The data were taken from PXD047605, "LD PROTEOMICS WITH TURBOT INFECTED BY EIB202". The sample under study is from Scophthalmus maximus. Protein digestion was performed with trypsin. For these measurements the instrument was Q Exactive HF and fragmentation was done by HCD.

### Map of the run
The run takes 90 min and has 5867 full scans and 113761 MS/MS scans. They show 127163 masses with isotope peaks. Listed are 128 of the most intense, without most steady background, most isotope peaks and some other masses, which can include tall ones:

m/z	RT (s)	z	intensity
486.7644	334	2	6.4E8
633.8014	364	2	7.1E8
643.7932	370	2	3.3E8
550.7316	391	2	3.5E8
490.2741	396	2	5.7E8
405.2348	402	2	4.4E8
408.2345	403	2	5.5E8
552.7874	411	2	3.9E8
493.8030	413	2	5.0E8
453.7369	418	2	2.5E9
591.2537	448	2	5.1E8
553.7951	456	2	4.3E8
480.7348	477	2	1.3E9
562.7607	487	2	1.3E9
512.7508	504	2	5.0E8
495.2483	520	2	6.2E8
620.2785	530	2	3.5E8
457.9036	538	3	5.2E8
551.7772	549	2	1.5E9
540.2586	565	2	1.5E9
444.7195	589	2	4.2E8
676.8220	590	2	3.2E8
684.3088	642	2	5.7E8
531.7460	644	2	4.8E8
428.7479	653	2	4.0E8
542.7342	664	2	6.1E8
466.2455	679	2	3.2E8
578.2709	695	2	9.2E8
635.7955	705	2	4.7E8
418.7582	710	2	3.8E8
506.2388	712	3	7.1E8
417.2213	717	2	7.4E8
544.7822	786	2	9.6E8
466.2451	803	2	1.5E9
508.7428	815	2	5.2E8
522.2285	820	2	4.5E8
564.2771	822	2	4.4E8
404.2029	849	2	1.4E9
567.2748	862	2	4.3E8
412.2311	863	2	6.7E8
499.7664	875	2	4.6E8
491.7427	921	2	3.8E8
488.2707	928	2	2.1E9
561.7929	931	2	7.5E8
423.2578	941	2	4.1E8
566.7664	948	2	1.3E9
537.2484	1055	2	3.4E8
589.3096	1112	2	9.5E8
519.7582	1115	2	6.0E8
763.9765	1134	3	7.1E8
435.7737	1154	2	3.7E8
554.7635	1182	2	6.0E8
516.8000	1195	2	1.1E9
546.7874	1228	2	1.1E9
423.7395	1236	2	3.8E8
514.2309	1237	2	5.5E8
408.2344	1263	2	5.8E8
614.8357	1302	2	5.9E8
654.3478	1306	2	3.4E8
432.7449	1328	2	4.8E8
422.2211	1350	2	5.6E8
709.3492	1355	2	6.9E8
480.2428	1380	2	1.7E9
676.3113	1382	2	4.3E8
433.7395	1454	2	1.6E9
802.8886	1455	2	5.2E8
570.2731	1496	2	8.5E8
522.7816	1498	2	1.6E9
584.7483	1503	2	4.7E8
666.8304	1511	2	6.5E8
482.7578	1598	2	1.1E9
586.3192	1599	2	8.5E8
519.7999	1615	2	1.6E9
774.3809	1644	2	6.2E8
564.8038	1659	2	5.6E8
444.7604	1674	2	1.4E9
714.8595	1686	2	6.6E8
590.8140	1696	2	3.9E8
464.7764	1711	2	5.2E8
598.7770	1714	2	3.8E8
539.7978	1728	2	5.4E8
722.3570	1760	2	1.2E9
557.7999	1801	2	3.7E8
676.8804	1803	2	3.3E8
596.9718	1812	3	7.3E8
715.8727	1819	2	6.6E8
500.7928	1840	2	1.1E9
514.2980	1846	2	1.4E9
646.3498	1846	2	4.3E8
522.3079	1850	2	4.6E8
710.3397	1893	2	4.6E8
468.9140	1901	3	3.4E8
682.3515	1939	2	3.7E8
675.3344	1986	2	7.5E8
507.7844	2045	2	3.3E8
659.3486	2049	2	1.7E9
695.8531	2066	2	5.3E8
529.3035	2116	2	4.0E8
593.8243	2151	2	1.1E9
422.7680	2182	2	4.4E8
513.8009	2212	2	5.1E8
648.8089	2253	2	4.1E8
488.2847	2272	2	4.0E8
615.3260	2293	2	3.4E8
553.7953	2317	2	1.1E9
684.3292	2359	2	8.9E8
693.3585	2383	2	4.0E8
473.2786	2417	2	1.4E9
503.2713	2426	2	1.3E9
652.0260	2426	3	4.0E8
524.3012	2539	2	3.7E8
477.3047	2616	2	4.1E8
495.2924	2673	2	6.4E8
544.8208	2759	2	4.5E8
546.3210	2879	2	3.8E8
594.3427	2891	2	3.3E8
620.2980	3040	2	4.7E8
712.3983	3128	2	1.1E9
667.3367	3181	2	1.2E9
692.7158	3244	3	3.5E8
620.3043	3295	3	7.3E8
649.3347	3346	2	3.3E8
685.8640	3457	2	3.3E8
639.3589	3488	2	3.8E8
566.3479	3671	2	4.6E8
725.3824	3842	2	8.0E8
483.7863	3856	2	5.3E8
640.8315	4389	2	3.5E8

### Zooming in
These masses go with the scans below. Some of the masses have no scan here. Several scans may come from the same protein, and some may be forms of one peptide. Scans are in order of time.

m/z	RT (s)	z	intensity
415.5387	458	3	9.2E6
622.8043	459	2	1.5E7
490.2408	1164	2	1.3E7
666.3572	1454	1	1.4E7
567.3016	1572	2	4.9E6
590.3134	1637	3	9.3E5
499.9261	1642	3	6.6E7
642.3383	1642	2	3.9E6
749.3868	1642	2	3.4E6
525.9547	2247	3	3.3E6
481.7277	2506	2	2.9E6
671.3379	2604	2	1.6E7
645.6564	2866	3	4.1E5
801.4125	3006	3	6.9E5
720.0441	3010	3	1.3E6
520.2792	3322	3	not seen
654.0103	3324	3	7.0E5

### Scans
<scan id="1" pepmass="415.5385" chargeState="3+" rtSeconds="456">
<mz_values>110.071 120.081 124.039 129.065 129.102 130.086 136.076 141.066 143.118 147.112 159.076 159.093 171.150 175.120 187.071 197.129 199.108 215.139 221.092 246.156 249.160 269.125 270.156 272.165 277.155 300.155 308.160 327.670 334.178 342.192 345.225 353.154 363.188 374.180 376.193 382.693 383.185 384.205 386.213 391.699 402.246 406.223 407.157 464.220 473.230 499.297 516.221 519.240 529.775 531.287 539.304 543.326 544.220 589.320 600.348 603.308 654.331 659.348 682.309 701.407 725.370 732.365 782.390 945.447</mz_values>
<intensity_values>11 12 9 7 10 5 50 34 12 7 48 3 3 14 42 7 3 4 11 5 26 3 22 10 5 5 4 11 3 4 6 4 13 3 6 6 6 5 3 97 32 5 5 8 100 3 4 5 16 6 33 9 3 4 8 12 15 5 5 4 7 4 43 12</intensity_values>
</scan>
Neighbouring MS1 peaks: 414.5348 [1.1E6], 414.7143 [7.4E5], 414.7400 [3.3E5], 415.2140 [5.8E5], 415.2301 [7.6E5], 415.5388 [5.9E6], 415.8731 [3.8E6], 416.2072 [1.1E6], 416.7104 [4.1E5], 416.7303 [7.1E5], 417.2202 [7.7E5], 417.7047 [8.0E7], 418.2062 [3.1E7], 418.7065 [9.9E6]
Candidate peptides:
1. GEIYGADHGVAR | 0.99
Protein: All-trans-retinol 13,14-reductase (SMAX5B_011134, A0A2U9CRQ5)
Fragment assignments: y(9)²⁺ 473.230, y(8)²⁺ 391.699, immonium Y 136.076, a(2) 159.076, y(8) 782.390, b(2) 187.071, y(5) 539.304, y(4) 402.246, int. IY-CO 249.160, y(5)²⁺ 270.156, y(10)²⁺ 529.775, y(6) 654.331, y(1) 175.120, y(7)²⁺ 363.188, y(9) 945.447, y(6)²⁺ 327.670, int. YG 221.092, immonium H 110.071, y(9)-H2O²⁺ 464.220, int. GA 129.065, y(7) 725.370, y(8)-H2O²⁺ 382.693, y(8)-NH3²⁺ 383.185, y(3) 345.225, y(2) 246.156, b(3) 300.155, int. IY 277.155, int. YGAD 407.157, int. IYG 334.178

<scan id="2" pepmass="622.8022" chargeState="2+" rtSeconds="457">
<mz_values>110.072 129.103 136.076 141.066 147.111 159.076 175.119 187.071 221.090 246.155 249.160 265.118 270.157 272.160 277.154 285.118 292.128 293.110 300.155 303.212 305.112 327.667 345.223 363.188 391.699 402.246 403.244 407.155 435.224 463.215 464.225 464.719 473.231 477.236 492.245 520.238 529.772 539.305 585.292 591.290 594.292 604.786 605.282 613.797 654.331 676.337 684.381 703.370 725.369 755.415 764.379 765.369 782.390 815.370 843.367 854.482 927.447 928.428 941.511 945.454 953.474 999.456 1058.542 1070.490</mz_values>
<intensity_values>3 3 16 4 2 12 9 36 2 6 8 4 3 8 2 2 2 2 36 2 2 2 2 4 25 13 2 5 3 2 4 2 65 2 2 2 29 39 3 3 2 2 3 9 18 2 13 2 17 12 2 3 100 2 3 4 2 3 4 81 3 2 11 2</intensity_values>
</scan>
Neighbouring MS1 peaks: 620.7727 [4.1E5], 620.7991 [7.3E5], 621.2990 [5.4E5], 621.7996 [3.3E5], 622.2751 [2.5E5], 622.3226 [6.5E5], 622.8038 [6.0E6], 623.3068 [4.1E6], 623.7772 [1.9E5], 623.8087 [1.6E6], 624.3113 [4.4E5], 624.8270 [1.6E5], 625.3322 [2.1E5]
Same neutral mass as scan 1, at another charge and at about the same time. Recurring here: scan 1's y(6)²⁺, y(7), y(7)²⁺, y(8), y(8)²⁺, y(9), y(9)²⁺ and y(10)²⁺.
Candidate peptides:
1. GEIYGADHGVAR | 0.99
Protein: All-trans-retinol 13,14-reductase (SMAX5B_011134, A0A2U9CRQ5)
Fragment assignments: y(8) 782.390, y(9) 945.454, y(9)²⁺ 473.231, y(5) 539.305, b(2) 187.071, b(3) 300.155, y(10)²⁺ 529.772, y(8)²⁺ 391.699, y(6) 654.331, y(7) 725.369, immonium Y 136.076, y(4) 402.246, a(2) 159.076, y(10) 1058.542, precursor-H2O²⁺ 613.797, y(1) 175.119, a(3) 272.160, int. IY-CO 249.160, y(2) 246.155, int. YGAD 407.155, y(7)²⁺ 363.188, y(9)-H2O²⁺ 464.225, y(9)-NH3 928.428, y(11)-H2O²⁺ 585.292, a(4) 435.224, immonium H 110.072, y(8)-NH3 765.369, b(8) 843.367, y(8)-H2O 764.379, y(9)-NH3²⁺ 464.719, b(10) 999.456, int. IY 277.154, y(11)²⁺ 594.292, b(5) 520.238, y(9)-H2O 927.447, b(11) 1070.490, int. YGA 292.128, int. YG 221.090, b(4) 463.215, y(6)²⁺ 327.667, a(5) 492.245, a(8) 815.370, y(3) 345.223
Probably mixed in: SGSASVAPANVQR (2+, m/z 622.33): y(6) 684.381, y(7) 755.415, y(8) 854.482, y(9) 941.511

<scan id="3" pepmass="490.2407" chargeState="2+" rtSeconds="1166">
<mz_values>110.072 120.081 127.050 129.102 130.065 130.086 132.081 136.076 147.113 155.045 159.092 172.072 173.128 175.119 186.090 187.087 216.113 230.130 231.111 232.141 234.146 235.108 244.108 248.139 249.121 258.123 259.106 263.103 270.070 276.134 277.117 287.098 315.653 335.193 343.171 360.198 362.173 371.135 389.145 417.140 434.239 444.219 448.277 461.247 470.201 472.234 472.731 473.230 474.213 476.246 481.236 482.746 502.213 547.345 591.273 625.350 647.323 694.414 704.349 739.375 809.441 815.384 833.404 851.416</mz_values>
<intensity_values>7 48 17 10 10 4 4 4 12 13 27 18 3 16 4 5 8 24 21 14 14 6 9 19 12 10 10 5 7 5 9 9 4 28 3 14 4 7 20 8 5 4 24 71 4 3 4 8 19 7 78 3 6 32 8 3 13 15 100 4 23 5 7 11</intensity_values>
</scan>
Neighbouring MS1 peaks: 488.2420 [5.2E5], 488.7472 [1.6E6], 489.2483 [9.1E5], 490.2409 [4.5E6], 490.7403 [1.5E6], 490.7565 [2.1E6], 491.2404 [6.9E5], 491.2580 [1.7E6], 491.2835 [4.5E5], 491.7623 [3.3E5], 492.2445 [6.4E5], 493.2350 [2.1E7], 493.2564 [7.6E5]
Candidate peptides:
1. QFGWTQGR | 0.99
Protein: Large ribosomal subunit protein uL22 (rpl17, A0A8D3DYP6)
Fragment assignments: y(6) 704.349, precursor-H2O²⁺ 481.236, y(4) 461.247, immonium F 120.081, immonium W 159.092, a(2) 248.139, y(1) 175.119, y(3) 360.198, y(2) 232.141, y(5) 647.323, y(7) 851.416, b(2)-H2O 258.123, b(2)-NH3 259.106, int. GW 244.108, int. GW-CO 216.113, y(7)-H2O 833.404, b(4)-NH3 502.213, b(2) 276.134, y(5)-NH3²⁺ 315.653, y(4)-NH3 444.219, y(3)-NH3 343.171
Probably mixed in: GNDFVITSK (2+, m/z 490.76): y(1) 147.113, b(2) 172.072, y(2) 234.146, b(3) 287.098, y(3) 335.193, y(4) 448.277, y(5) 547.345, y(6) 694.414, y(7) 809.441

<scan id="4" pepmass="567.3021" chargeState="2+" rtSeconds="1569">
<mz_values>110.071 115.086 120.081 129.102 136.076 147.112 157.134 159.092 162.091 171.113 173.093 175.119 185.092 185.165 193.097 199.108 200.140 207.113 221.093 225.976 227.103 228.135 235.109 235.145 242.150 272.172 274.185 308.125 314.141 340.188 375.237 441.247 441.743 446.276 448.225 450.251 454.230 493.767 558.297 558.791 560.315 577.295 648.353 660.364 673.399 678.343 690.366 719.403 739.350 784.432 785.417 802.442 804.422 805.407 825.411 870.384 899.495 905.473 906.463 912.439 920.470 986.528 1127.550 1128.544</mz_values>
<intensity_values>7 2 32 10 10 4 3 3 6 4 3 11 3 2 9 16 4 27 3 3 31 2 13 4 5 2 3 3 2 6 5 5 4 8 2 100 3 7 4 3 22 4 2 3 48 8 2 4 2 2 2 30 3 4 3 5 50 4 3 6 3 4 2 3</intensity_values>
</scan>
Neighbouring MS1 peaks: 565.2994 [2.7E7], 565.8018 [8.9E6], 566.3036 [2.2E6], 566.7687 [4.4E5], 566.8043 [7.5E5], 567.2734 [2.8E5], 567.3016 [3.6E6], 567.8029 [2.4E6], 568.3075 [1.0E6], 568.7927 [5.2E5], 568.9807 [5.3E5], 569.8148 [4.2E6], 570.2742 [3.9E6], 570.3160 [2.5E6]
Candidate peptides:
1. FSPELNATVR | 0.99
Protein: All-trans-retinol 13,14-reductase (SMAX5B_011134, A0A2U9CRQ5)
Fragment assignments: y(8)²⁺ 450.251, y(8) 899.495, y(6) 673.399, immonium F 120.081, int. PE 227.103, y(7) 802.442, a(2) 207.113, y(5) 560.315, int. PE-CO 199.108, b(2) 235.109, y(1) 175.119, y(4) 446.276, y(9)²⁺ 493.767, int. PEL 340.188, y(3) 375.237, y(8)-H2O²⁺ 441.247, int. LN-CO 200.140, y(9) 986.528, precursor-H2O²⁺ 558.297, precursor-NH3²⁺ 558.791, int. AT 173.093, int. SP 185.092, y(2) 274.185, int. PELN 454.230, int. LN 228.135, y(7)-H2O 784.432, y(7)-NH3 785.417

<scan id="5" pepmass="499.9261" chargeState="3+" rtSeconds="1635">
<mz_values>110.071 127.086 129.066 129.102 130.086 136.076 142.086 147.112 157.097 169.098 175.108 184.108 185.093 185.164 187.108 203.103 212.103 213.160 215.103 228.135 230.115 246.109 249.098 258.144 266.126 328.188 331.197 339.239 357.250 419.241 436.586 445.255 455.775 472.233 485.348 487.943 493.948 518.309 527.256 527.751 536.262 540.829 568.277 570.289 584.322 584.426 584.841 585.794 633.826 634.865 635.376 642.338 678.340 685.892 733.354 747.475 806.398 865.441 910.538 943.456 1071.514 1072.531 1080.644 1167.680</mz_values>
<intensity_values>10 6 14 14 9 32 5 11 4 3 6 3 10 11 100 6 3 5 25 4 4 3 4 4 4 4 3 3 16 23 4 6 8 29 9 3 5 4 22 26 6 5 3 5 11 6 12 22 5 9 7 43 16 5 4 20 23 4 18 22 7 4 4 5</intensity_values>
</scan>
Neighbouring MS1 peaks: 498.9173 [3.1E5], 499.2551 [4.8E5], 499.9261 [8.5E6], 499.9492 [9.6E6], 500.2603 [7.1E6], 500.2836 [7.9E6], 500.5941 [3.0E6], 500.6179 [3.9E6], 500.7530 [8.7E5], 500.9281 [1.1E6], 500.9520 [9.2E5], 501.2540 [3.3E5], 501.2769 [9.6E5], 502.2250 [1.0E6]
Candidate peptides:
1. DVIVQHQC[+57.0215]VPFR | 0.99
Protein: Large ribosomal subunit protein uL22 (rpl17, A0A8D3DYP6)
Fragment assignments: a(2) 187.108, y(10)²⁺ 642.338, y(7)²⁺ 472.233, y(8)-NH3²⁺ 527.751, b(2) 215.103, y(3) 419.241, y(6) 806.398, y(7) 943.456, y(9)²⁺ 585.794, y(5) 678.340, int. VI-CO 185.164, immonium H 110.071, y(8) 1071.514, y(8)²⁺ 536.262, y(10)-NH3²⁺ 633.826, int. VI 213.160, int. QH 266.126, b(3) 328.188, int. VQ 228.135, y(4) 518.309
Probably mixed in: GATTSGLYYVKPLK (3+, m/z 499.95): b(2) 129.066, y(1) 147.112, b(3) 230.115, y(3) 357.250, y(4) 485.348, y(6) 747.475, y(7) 910.538, y(9) 1080.644, y(10) 1167.680

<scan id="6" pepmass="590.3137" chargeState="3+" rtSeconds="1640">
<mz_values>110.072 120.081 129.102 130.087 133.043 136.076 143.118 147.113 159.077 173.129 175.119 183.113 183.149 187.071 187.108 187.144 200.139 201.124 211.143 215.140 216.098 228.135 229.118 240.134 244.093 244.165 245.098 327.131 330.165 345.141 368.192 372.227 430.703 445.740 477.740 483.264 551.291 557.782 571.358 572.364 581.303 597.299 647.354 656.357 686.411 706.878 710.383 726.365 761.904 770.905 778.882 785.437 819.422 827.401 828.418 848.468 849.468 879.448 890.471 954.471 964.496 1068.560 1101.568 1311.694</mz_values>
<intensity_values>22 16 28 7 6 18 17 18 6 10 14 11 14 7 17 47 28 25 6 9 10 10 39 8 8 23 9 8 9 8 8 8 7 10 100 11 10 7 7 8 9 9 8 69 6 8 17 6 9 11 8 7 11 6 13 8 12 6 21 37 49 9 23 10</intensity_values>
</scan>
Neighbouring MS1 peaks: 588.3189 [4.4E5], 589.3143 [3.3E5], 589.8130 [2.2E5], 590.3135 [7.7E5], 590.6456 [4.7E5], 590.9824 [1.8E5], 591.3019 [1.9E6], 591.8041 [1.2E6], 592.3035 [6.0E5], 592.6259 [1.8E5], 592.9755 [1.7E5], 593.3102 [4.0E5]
Candidate peptides:
1. IDAGTPITNTHYIGAPK | 0.99
Protein: All-trans-retinol 13,14-reductase (SMAX5B_011134, A0A2U9CRQ5)
Fragment assignments: y(12)²⁺ 656.357, b(2) 229.118, y(1)-H2O 129.102, a(2) 201.124, y(10) 1101.568, y(2) 244.165, immonium H 110.072, y(1) 147.113, immonium Y 136.076, y(16)²⁺ 828.418, y(16)-H2O²⁺ 819.422, y(15)²⁺ 770.905, y(12) 1311.694, y(10)²⁺ 551.291, y(15)-H2O²⁺ 761.904, y(4) 372.227, int. DAG 244.093, int. DAGT 345.141, y(12)-H2O²⁺ 647.354, y(13)²⁺ 706.878, y(7) 785.437, y(1)-NH3 130.087

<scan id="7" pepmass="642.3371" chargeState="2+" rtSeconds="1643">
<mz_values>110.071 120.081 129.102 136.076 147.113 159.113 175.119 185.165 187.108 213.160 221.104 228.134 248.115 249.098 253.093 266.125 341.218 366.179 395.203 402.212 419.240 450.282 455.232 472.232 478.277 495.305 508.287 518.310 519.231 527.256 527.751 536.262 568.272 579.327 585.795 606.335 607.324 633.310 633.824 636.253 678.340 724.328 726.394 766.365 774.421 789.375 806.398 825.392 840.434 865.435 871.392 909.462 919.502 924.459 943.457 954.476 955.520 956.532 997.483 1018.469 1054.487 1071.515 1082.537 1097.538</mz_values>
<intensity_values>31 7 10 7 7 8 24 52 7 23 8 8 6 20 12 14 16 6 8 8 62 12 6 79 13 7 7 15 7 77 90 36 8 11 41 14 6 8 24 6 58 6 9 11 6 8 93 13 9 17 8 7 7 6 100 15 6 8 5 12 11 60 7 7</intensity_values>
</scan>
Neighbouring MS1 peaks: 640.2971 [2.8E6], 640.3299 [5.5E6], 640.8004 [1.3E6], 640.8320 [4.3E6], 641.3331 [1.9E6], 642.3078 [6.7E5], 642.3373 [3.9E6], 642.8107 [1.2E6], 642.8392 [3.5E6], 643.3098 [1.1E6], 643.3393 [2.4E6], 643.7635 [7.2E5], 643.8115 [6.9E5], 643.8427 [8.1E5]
Against scan 5, this peptide measures about 214.10 Da lighter. The two peak together, so the shorter may have broken off the longer in the ion source. Recurring here: that scan's y(4), y(5), y(6), y(7), y(7)²⁺, y(8), y(8)²⁺ and y(9)²⁺.
Candidate peptides:
1. IVQHQC[+57.0215]VPFR | 0.99
Protein: Large ribosomal subunit protein uL22 (rpl17, A0A8D3DYP6)
Fragment assignments: y(7) 943.457, y(6) 806.398, y(8)-NH3²⁺ 527.751, y(7)²⁺ 472.232, y(3) 419.240, y(8) 1071.515, y(5) 678.340, a(2) 185.165, y(9)²⁺ 585.795, y(8)²⁺ 536.262, immonium H 110.071, y(1) 175.119, precursor-NH3²⁺ 633.824, b(2) 213.160, b(7) 865.435, b(3) 341.218, y(4) 518.310, b(5) 606.335, int. QH 266.125, b(4) 478.277, a(4) 450.282, b(6) 766.365, y(8)-NH3 1054.487, y(6)-NH3 789.375, y(3)-NH3 402.212, int. VQ 228.134, immonium F 120.081

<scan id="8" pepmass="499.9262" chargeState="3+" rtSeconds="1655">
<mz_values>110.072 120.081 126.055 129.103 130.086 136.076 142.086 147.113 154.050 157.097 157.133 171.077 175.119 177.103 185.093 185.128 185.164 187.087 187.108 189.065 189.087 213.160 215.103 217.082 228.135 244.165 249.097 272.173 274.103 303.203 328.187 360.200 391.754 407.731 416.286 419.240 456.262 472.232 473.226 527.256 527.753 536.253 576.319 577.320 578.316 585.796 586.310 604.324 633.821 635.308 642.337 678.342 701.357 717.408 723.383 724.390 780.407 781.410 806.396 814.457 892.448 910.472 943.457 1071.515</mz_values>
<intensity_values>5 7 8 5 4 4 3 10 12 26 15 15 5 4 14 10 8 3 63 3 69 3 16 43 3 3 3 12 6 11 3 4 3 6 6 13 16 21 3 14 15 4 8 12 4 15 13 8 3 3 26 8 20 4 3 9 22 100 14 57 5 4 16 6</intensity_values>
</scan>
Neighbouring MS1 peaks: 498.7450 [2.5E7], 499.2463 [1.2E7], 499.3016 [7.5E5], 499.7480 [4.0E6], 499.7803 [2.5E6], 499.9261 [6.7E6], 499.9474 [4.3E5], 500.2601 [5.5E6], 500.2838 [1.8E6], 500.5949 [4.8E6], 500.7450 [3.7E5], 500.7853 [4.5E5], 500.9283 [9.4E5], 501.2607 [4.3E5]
Same precursor as scan 5 and at about the same time. Recurring here: scan 5's y(3), y(5), y(6), y(7), y(7)²⁺, y(8), y(9)²⁺ and y(10)²⁺.
Candidate peptides:
1. DVIVQHQC[+57.0215]VPFR | 0.99
Protein: Large ribosomal subunit protein uL22 (rpl17, A0A8D3DYP6)
Fragment assignments: a(2) 187.108, y(10)²⁺ 642.337, y(7)²⁺ 472.232, y(7) 943.457, b(2) 215.103, y(9)²⁺ 585.796, y(8)-NH3²⁺ 527.753, y(6) 806.396, y(3) 419.240, y(5) 678.342, immonium F 120.081, y(8) 1071.515, y(1) 175.119, immonium H 110.072, b(3) 328.187, y(10)-NH3²⁺ 633.821
Probably mixed in: SEGFC[+57.0215]LGVK (2+, m/z 498.74): y(1) 147.113, b(2) 217.082, b(3) 274.103, y(3) 303.203, y(4) 416.286, y(5) 576.319, y(6) 723.383, y(7) 780.407

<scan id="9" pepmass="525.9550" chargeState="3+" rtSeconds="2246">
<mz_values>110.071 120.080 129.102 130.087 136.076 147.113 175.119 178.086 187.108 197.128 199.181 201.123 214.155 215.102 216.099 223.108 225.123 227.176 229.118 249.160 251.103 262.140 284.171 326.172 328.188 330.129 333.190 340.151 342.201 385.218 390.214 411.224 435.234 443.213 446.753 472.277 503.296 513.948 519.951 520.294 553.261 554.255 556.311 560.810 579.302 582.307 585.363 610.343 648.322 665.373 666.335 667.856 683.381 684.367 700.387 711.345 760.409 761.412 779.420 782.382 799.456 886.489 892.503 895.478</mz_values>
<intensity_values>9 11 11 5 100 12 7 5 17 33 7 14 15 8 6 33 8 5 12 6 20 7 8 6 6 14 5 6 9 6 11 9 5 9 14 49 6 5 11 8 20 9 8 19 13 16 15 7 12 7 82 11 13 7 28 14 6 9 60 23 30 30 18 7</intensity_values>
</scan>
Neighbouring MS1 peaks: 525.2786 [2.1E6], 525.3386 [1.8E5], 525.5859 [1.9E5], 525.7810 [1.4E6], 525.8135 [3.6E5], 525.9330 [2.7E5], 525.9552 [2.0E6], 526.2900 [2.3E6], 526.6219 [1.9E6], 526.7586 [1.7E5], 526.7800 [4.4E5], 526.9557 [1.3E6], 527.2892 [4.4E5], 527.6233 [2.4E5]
Candidate peptides:
1. QLDVDILISGHTHK | 0.99
Protein: Vacuolar protein sorting-associated protein 29 (SMAX5B_008973, A0A2U9CMI5)
Fragment assignments: y(6) 666.335, y(7) 779.420, b(5)-H2O 553.261, y(10)²⁺ 560.810, y(8) 892.503, a(2) 214.155, y(8)²⁺ 446.753, int. DVD 330.129, y(5) 579.302, y(1) 147.113, y(6)-H2O 648.322, y(12)²⁺ 667.856, y(1)-H2O 129.102, precursor-H2O³⁺ 519.951, y(7)²⁺ 390.214, b(5)-NH3 554.255, y(7)-H2O 761.412, int. DIL 342.201, immonium H 110.071, int. LDVD 443.213, b(2)-NH3 225.123, y(2) 284.171, y(11)²⁺ 610.343, b(6) 684.367, int. LDV 328.188, y(3) 385.218, y(9)²⁺ 503.296, b(3)-NH3 340.151, y(1)-NH3 130.087
Probably mixed in: YSVDIPLDK (2+, m/z 525.28): b(2) 251.103, y(2) 262.140, y(4) 472.277, y(5) 585.363, y(6) 700.387, y(7) 799.456, y(8) 886.489

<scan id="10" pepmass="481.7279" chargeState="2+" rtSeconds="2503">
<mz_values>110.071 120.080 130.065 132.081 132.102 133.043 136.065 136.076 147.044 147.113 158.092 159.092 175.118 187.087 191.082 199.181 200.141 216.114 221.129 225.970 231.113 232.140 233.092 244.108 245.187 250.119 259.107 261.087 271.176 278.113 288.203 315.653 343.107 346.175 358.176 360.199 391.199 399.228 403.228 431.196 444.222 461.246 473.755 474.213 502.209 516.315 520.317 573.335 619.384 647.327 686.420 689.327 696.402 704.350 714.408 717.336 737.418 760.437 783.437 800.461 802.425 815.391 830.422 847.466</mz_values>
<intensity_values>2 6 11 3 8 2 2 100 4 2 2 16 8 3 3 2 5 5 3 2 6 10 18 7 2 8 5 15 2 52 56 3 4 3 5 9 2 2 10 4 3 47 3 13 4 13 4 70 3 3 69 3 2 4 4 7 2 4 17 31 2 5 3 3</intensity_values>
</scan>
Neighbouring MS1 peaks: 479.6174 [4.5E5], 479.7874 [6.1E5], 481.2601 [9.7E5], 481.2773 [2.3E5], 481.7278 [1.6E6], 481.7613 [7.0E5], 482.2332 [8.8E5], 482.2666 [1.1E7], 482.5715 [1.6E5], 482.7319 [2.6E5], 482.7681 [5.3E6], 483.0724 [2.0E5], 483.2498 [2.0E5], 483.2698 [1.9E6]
Relative to scan 3, the neutral mass is about 17.03 Da lighter. Recurring here: that scan's y(1), y(2), y(3), y(4), y(5) and y(6). Shifted by that mass: that scan's b(2) to 259.107.
Candidate peptides:
1. [-17.0265]-QFGWTQGR | 0.99
Protein: Large ribosomal subunit protein uL22 (rpl17, A0A8D3DYP6)
Fragment assignments: y(4) 461.246, immonium W 159.092, a(4) 474.213, y(2) 232.140, y(3) 360.199, y(1) 175.118, immonium F 120.080, a(2) 231.113, b(2) 259.107, y(6) 704.350, b(4) 502.209, y(5) 647.327, y(4)-NH3 444.222, y(5)-NH3²⁺ 315.653, y(1)-NH3 158.092
Probably mixed in: YNLGLDLR (2+, m/z 482.27): b(2) 278.113, y(2) 288.203, b(3) 391.199, y(3) 403.228, y(4) 516.315, y(5) 573.335, y(6) 686.420, y(7) 800.461

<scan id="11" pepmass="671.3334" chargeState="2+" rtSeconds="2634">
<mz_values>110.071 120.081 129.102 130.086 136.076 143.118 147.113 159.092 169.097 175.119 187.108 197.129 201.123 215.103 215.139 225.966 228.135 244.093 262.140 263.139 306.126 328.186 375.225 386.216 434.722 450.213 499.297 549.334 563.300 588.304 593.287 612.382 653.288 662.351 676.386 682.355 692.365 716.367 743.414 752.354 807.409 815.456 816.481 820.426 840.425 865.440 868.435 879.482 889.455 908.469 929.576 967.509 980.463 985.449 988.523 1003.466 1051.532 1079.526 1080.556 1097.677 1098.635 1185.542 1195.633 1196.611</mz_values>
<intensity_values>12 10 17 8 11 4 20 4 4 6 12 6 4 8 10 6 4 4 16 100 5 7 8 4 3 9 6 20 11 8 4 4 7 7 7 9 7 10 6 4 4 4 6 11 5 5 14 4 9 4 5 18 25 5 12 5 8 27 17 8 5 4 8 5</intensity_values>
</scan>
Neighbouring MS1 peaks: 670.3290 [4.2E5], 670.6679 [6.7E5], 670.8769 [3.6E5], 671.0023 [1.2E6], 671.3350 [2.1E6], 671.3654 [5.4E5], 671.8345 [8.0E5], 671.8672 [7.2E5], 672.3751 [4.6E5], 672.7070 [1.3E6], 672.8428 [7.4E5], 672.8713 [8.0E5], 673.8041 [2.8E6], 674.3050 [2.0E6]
Against scan 5, this peptide measures about 156.10 Da lighter. The peaks in common include scan 5's b(2) and b(3). Moved by the same mass: scan 5's y(3) to 263.139 (y(2) here).
Candidate peptides:
1. DVIVQHQC[+57.0215]VPF | 0.99
Protein: Large ribosomal subunit protein uL22 (rpl17, A0A8D3DYP6)
Fragment assignments: y(2) 263.139, b(9) 1079.526, b(8) 980.463, a(2) 187.108, immonium H 110.071, b(7) 820.426, immonium F 120.081, a(9) 1051.532, b(2) 215.103, b(3) 328.186, b(6) 692.365

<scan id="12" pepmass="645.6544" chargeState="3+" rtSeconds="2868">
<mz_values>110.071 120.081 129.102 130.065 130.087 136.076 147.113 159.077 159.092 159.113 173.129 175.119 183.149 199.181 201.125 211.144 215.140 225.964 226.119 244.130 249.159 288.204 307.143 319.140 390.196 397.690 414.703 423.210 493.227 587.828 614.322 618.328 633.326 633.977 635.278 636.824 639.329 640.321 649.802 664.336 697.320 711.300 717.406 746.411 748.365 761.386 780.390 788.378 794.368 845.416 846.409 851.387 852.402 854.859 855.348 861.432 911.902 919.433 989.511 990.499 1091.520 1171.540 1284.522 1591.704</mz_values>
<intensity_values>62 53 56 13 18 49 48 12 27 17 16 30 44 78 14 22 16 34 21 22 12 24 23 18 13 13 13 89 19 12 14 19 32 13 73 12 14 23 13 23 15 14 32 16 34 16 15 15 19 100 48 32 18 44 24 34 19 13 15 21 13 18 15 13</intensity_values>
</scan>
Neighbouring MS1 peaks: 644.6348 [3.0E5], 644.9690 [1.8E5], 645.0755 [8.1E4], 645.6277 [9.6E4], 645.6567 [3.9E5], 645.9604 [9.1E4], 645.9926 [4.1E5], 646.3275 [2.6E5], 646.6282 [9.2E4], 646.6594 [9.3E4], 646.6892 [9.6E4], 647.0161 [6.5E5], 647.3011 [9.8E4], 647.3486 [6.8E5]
Candidate peptides:
1. DKIEFIDAGTPITNTHY | 0.99
Protein: All-trans-retinol 13,14-reductase (SMAX5B_011134, A0A2U9CRQ5)
Fragment assignments: y(7) 845.416, y(7)²⁺ 423.210, y(5) 635.278, immonium H 110.071, immonium F 120.081, immonium Y 136.076, y(15)²⁺ 846.409, int. PI-CO 183.149, b(7) 861.432, y(6) 748.365, b(5) 633.326, b(2) 244.130, int. PI 211.144, b(2)-H2O 226.119, y(2) 319.140, y(11)-H2O 1171.540, b(6) 746.411, int. IT 215.140, y(7)-NH3²⁺ 414.703, int. GT 159.077

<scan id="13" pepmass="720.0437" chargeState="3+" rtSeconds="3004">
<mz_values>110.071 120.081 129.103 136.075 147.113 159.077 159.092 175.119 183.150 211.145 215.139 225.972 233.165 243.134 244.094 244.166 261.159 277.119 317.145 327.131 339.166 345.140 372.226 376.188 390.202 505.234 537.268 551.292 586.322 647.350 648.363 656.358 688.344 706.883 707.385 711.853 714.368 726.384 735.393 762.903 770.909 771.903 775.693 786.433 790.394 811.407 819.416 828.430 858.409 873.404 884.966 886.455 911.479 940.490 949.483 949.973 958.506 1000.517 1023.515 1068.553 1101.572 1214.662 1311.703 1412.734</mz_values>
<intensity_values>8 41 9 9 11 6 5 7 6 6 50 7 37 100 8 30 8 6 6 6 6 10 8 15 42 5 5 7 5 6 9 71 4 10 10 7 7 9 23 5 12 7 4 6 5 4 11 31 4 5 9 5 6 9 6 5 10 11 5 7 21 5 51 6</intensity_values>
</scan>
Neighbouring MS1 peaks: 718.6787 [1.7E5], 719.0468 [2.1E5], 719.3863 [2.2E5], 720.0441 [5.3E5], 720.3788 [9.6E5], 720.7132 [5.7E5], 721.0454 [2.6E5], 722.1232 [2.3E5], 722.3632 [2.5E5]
Relative to scan 6, this peptide measures about 389.19 Da heavier. The peaks in common include that scan's y(4), y(10), y(10)²⁺, y(12), y(12)²⁺, y(13)²⁺, y(15)²⁺ and y(16)²⁺.
Candidate peptides:
1. IEFIDAGTPITNTHYIGAPK | 0.99
Protein: All-trans-retinol 13,14-reductase (SMAX5B_011134, A0A2U9CRQ5)
Fragment assignments: b(2) 243.134, y(12)²⁺ 656.358, y(12) 1311.703, a(2) 215.139, b(3) 390.202, immonium F 120.081, int. FI-CO 233.165, y(16)²⁺ 828.430, y(2) 244.166, y(14)²⁺ 735.393, y(10) 1101.572, int. FID 376.188, y(15)²⁺ 770.909, y(1) 147.113, y(9) 1000.517, y(16)-H2O²⁺ 819.416, y(13)²⁺ M+1 707.385, y(13)²⁺ 706.883, int. DAGT 345.140, y(18)²⁺ 958.506, y(6) 648.363, immonium Y 136.075, y(1)-H2O 129.103, y(17)²⁺ 884.966, y(14)-H2O²⁺ 726.384, y(4) 372.226, int. FI 261.159, int. DAG 244.094, immonium H 110.071, y(10)²⁺ 551.292, precursor-NH3³⁺ 714.368, int. GT 159.077, int. PI 211.145, y(12)-H2O²⁺ 647.350, int. TNT 317.145, b(18)-NH3²⁺ 949.483, y(13) 1412.734, int. PI-CO 183.150, int. EF 277.119, y(11) 1214.662, y(18)-NH3²⁺ 949.973, int. EFID 505.234

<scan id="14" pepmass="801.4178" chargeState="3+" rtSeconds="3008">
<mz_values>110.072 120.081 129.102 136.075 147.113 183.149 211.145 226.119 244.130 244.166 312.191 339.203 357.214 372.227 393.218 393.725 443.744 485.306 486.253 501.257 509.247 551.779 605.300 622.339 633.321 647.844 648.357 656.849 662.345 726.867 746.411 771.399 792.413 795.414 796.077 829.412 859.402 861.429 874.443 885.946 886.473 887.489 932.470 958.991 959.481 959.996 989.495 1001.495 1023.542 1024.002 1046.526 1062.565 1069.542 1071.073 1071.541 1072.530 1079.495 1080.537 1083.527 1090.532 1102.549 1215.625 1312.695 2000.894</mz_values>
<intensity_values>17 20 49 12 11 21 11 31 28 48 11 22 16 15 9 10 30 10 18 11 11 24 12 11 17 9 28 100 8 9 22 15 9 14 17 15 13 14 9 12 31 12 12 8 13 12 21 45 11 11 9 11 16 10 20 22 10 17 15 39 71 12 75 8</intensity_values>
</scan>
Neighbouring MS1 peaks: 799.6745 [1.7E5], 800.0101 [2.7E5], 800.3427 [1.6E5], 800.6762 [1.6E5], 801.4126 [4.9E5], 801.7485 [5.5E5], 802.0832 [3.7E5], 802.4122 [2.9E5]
Compared with scan 13, this peptide measures about 244.12 Da heavier. The peaks in common include scan 13's y(1), y(2) and y(4).
Candidate peptides:
1. DKIEFIDAGTPITN[+0.9840]THYIGAPK | 0.99
Protein: All-trans-retinol 13,14-reductase (SMAX5B_011134, A0A2U9CRQ5)
Fragment assignments: y(12)²⁺ 656.849, y(12) 1312.695, y(10) 1102.549, y(1)-H2O 129.102, y(2) 244.166, y(9) 1001.495, b(10) 1090.532, b(2)-H2O 226.119, y(8) 886.473, y(8)²⁺ 443.744, b(2) 244.130, y(10)²⁺ 551.779, b(10)-H2O 1072.530, b(6) 746.411, b(3)-H2O 339.203, int. PI-CO 183.149, b(9) 989.495, immonium F 120.081, b(20)-NH3²⁺ 1071.541, b(4) 486.253, immonium H 110.072, b(5) 633.321, b(3) 357.214, y(4) 372.227, y(15)²⁺ 771.399, b(7) 861.429, precursor-H2O³⁺ 795.414, b(17)²⁺ 959.481, immonium Y 136.075, y(11) 1215.625, b(8) 932.470, int. PI 211.145, y(9)²⁺ 501.257, y(1) 147.113, int. TPI 312.191, y(5) 485.306, y(7)²⁺ 393.218, y(12)-H2O²⁺ 647.844, y(14)-H2O²⁺ 726.867, y(18)²⁺ 958.991

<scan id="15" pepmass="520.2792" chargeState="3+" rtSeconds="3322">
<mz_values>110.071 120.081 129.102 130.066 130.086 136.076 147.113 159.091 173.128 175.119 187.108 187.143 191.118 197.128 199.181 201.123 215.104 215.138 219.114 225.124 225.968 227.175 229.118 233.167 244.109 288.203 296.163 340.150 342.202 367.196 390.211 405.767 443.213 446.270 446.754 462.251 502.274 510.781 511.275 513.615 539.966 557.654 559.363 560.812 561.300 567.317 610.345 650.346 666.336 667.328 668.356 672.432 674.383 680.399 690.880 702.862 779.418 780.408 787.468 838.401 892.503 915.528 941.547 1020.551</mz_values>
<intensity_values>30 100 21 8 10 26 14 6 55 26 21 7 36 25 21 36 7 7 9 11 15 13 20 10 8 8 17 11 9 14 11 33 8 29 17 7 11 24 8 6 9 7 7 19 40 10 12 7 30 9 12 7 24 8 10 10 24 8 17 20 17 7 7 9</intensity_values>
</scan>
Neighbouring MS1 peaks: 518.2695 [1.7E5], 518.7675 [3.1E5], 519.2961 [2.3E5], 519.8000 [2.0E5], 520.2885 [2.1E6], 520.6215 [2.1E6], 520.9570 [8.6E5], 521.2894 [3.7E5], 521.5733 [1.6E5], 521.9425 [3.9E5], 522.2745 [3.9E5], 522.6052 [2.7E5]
Against scan 9, the neutral mass is about 17.03 Da lighter. Shared peaks include that scan's y(1), y(6), y(7), y(7)²⁺, y(8), y(8)²⁺, y(10)²⁺ and y(11)²⁺. Moved by the same mass: that scan's b(6) to 667.328.
Candidate peptides:
1. [-17.0265]-QLDVDILISGHTHK | 0.99
Protein: Vacuolar protein sorting-associated protein 29 (SMAX5B_008973, A0A2U9CMI5)
Fragment assignments: y(6) 666.336, immonium H 110.071, a(2) 197.128, y(7) 779.418, y(1)-H2O 129.102, y(10)²⁺ 560.812, y(8)²⁺ 446.754, y(8) 892.503, y(1) 147.113, y(11)²⁺ 610.345, b(3) 340.150, y(7)²⁺ 390.211, b(2) 225.124, y(1)-NH3 130.086, int. DIL 342.202, b(6) 667.328, b(7) 780.408, int. LDVD 443.213

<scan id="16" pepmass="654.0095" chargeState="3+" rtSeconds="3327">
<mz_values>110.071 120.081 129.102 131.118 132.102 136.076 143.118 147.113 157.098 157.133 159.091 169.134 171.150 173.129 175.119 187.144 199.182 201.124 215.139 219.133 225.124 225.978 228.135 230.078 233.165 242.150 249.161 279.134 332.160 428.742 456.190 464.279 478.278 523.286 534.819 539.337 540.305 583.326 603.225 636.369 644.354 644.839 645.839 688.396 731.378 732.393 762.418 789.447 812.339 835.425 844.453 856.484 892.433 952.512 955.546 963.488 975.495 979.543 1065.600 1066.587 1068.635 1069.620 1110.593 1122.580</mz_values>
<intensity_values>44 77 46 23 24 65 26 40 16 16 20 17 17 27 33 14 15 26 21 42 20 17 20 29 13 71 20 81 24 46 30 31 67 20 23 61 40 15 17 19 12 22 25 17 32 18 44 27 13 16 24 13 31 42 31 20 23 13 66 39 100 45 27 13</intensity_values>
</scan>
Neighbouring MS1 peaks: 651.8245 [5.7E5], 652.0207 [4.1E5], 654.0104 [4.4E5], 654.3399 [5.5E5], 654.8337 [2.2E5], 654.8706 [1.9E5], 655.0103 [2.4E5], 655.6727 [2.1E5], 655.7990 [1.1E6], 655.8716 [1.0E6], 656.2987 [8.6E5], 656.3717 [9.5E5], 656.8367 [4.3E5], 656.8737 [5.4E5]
Candidate peptides:
1. IGLIHGHQVIPWGDM[+15.9949]ASL | 0.85
Protein: Vacuolar protein sorting-associated protein 29 (SMAX5B_008973, A0A2U9CMI5)
Fragment assignments: b(10) 1068.635, b(9)²⁺ 478.278, b(8)²⁺ 428.742, b(14)²⁺ 762.418, immonium H 110.071, y(2) 219.133, b(9) 955.546, int. PWGD 456.190, a(2) 143.118, y(2)-H2O 201.124, y(1) 132.102, b(10)²⁺ 534.819, immonium W 159.091, int. PWGDM[+15.9949] 603.225, b(8) 856.484

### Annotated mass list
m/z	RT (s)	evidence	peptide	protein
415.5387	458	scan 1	GEIYGADHGVAR	All-trans-retinol 13,14-reductase (A0A2U9CRQ5)
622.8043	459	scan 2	GEIYGADHGVAR	All-trans-retinol 13,14-reductase (A0A2U9CRQ5)
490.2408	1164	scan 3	QFGWTQGR	rpl17
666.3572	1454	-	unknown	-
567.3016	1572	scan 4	FSPELNATVR	All-trans-retinol 13,14-reductase (A0A2U9CRQ5)
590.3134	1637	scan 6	IDAGTPITNTHYIGAPK	All-trans-retinol 13,14-reductase (A0A2U9CRQ5)
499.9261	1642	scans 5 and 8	DVIVQHQC[+57.0215]VPFR	rpl17
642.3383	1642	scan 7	IVQHQC[+57.0215]VPFR	rpl17
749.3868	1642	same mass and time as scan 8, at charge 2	DVIVQHQC[+57.0215]VPFR	rpl17
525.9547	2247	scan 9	QLDVDILISGHTHK	Vacuolar protein sorting-associated protein 29 (A0A2U9CMI5)
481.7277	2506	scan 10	[-17.0265]-QFGWTQGR	rpl17
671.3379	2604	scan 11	DVIVQHQC[+57.0215]VPF	rpl17
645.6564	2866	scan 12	DKIEFIDAGTPITNTHY	All-trans-retinol 13,14-reductase (A0A2U9CRQ5)
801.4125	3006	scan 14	DKIEFIDAGTPITN[+0.9840]THYIGAPK	All-trans-retinol 13,14-reductase (A0A2U9CRQ5)
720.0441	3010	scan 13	IEFIDAGTPITNTHYIGAPK	All-trans-retinol 13,14-reductase (A0A2U9CRQ5)
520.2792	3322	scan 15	[-17.0265]-QLDVDILISGHTHK	Vacuolar protein sorting-associated protein 29 (A0A2U9CMI5)
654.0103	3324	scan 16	IGLIHGHQVIPWGDM[+15.9949]ASL	Vacuolar protein sorting-associated protein 29 (A0A2U9CMI5)

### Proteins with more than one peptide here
- Scans 1, 2, 4, 6, 12, 13 and 14: 6 peptides of All-trans-retinol 13,14-reductase (SMAX5B_011134, A0A2U9CRQ5). These scans cover residues 990-1033 of its 1093 residues.
- Scans 3, 5, 7, 8, 10 and 11: 4 peptides of Large ribosomal subunit protein uL22 (rpl17, A0A8D3DYP6). These scans cover residues 1042-1053 and 1067-1074 of its 1176 residues.
- Scans 9, 15 and 16: 2 peptides of Vacuolar protein sorting-associated protein 29 (SMAX5B_008973, A0A2U9CMI5). These scans cover residues 82-99 and 105-118 of its 182 residues.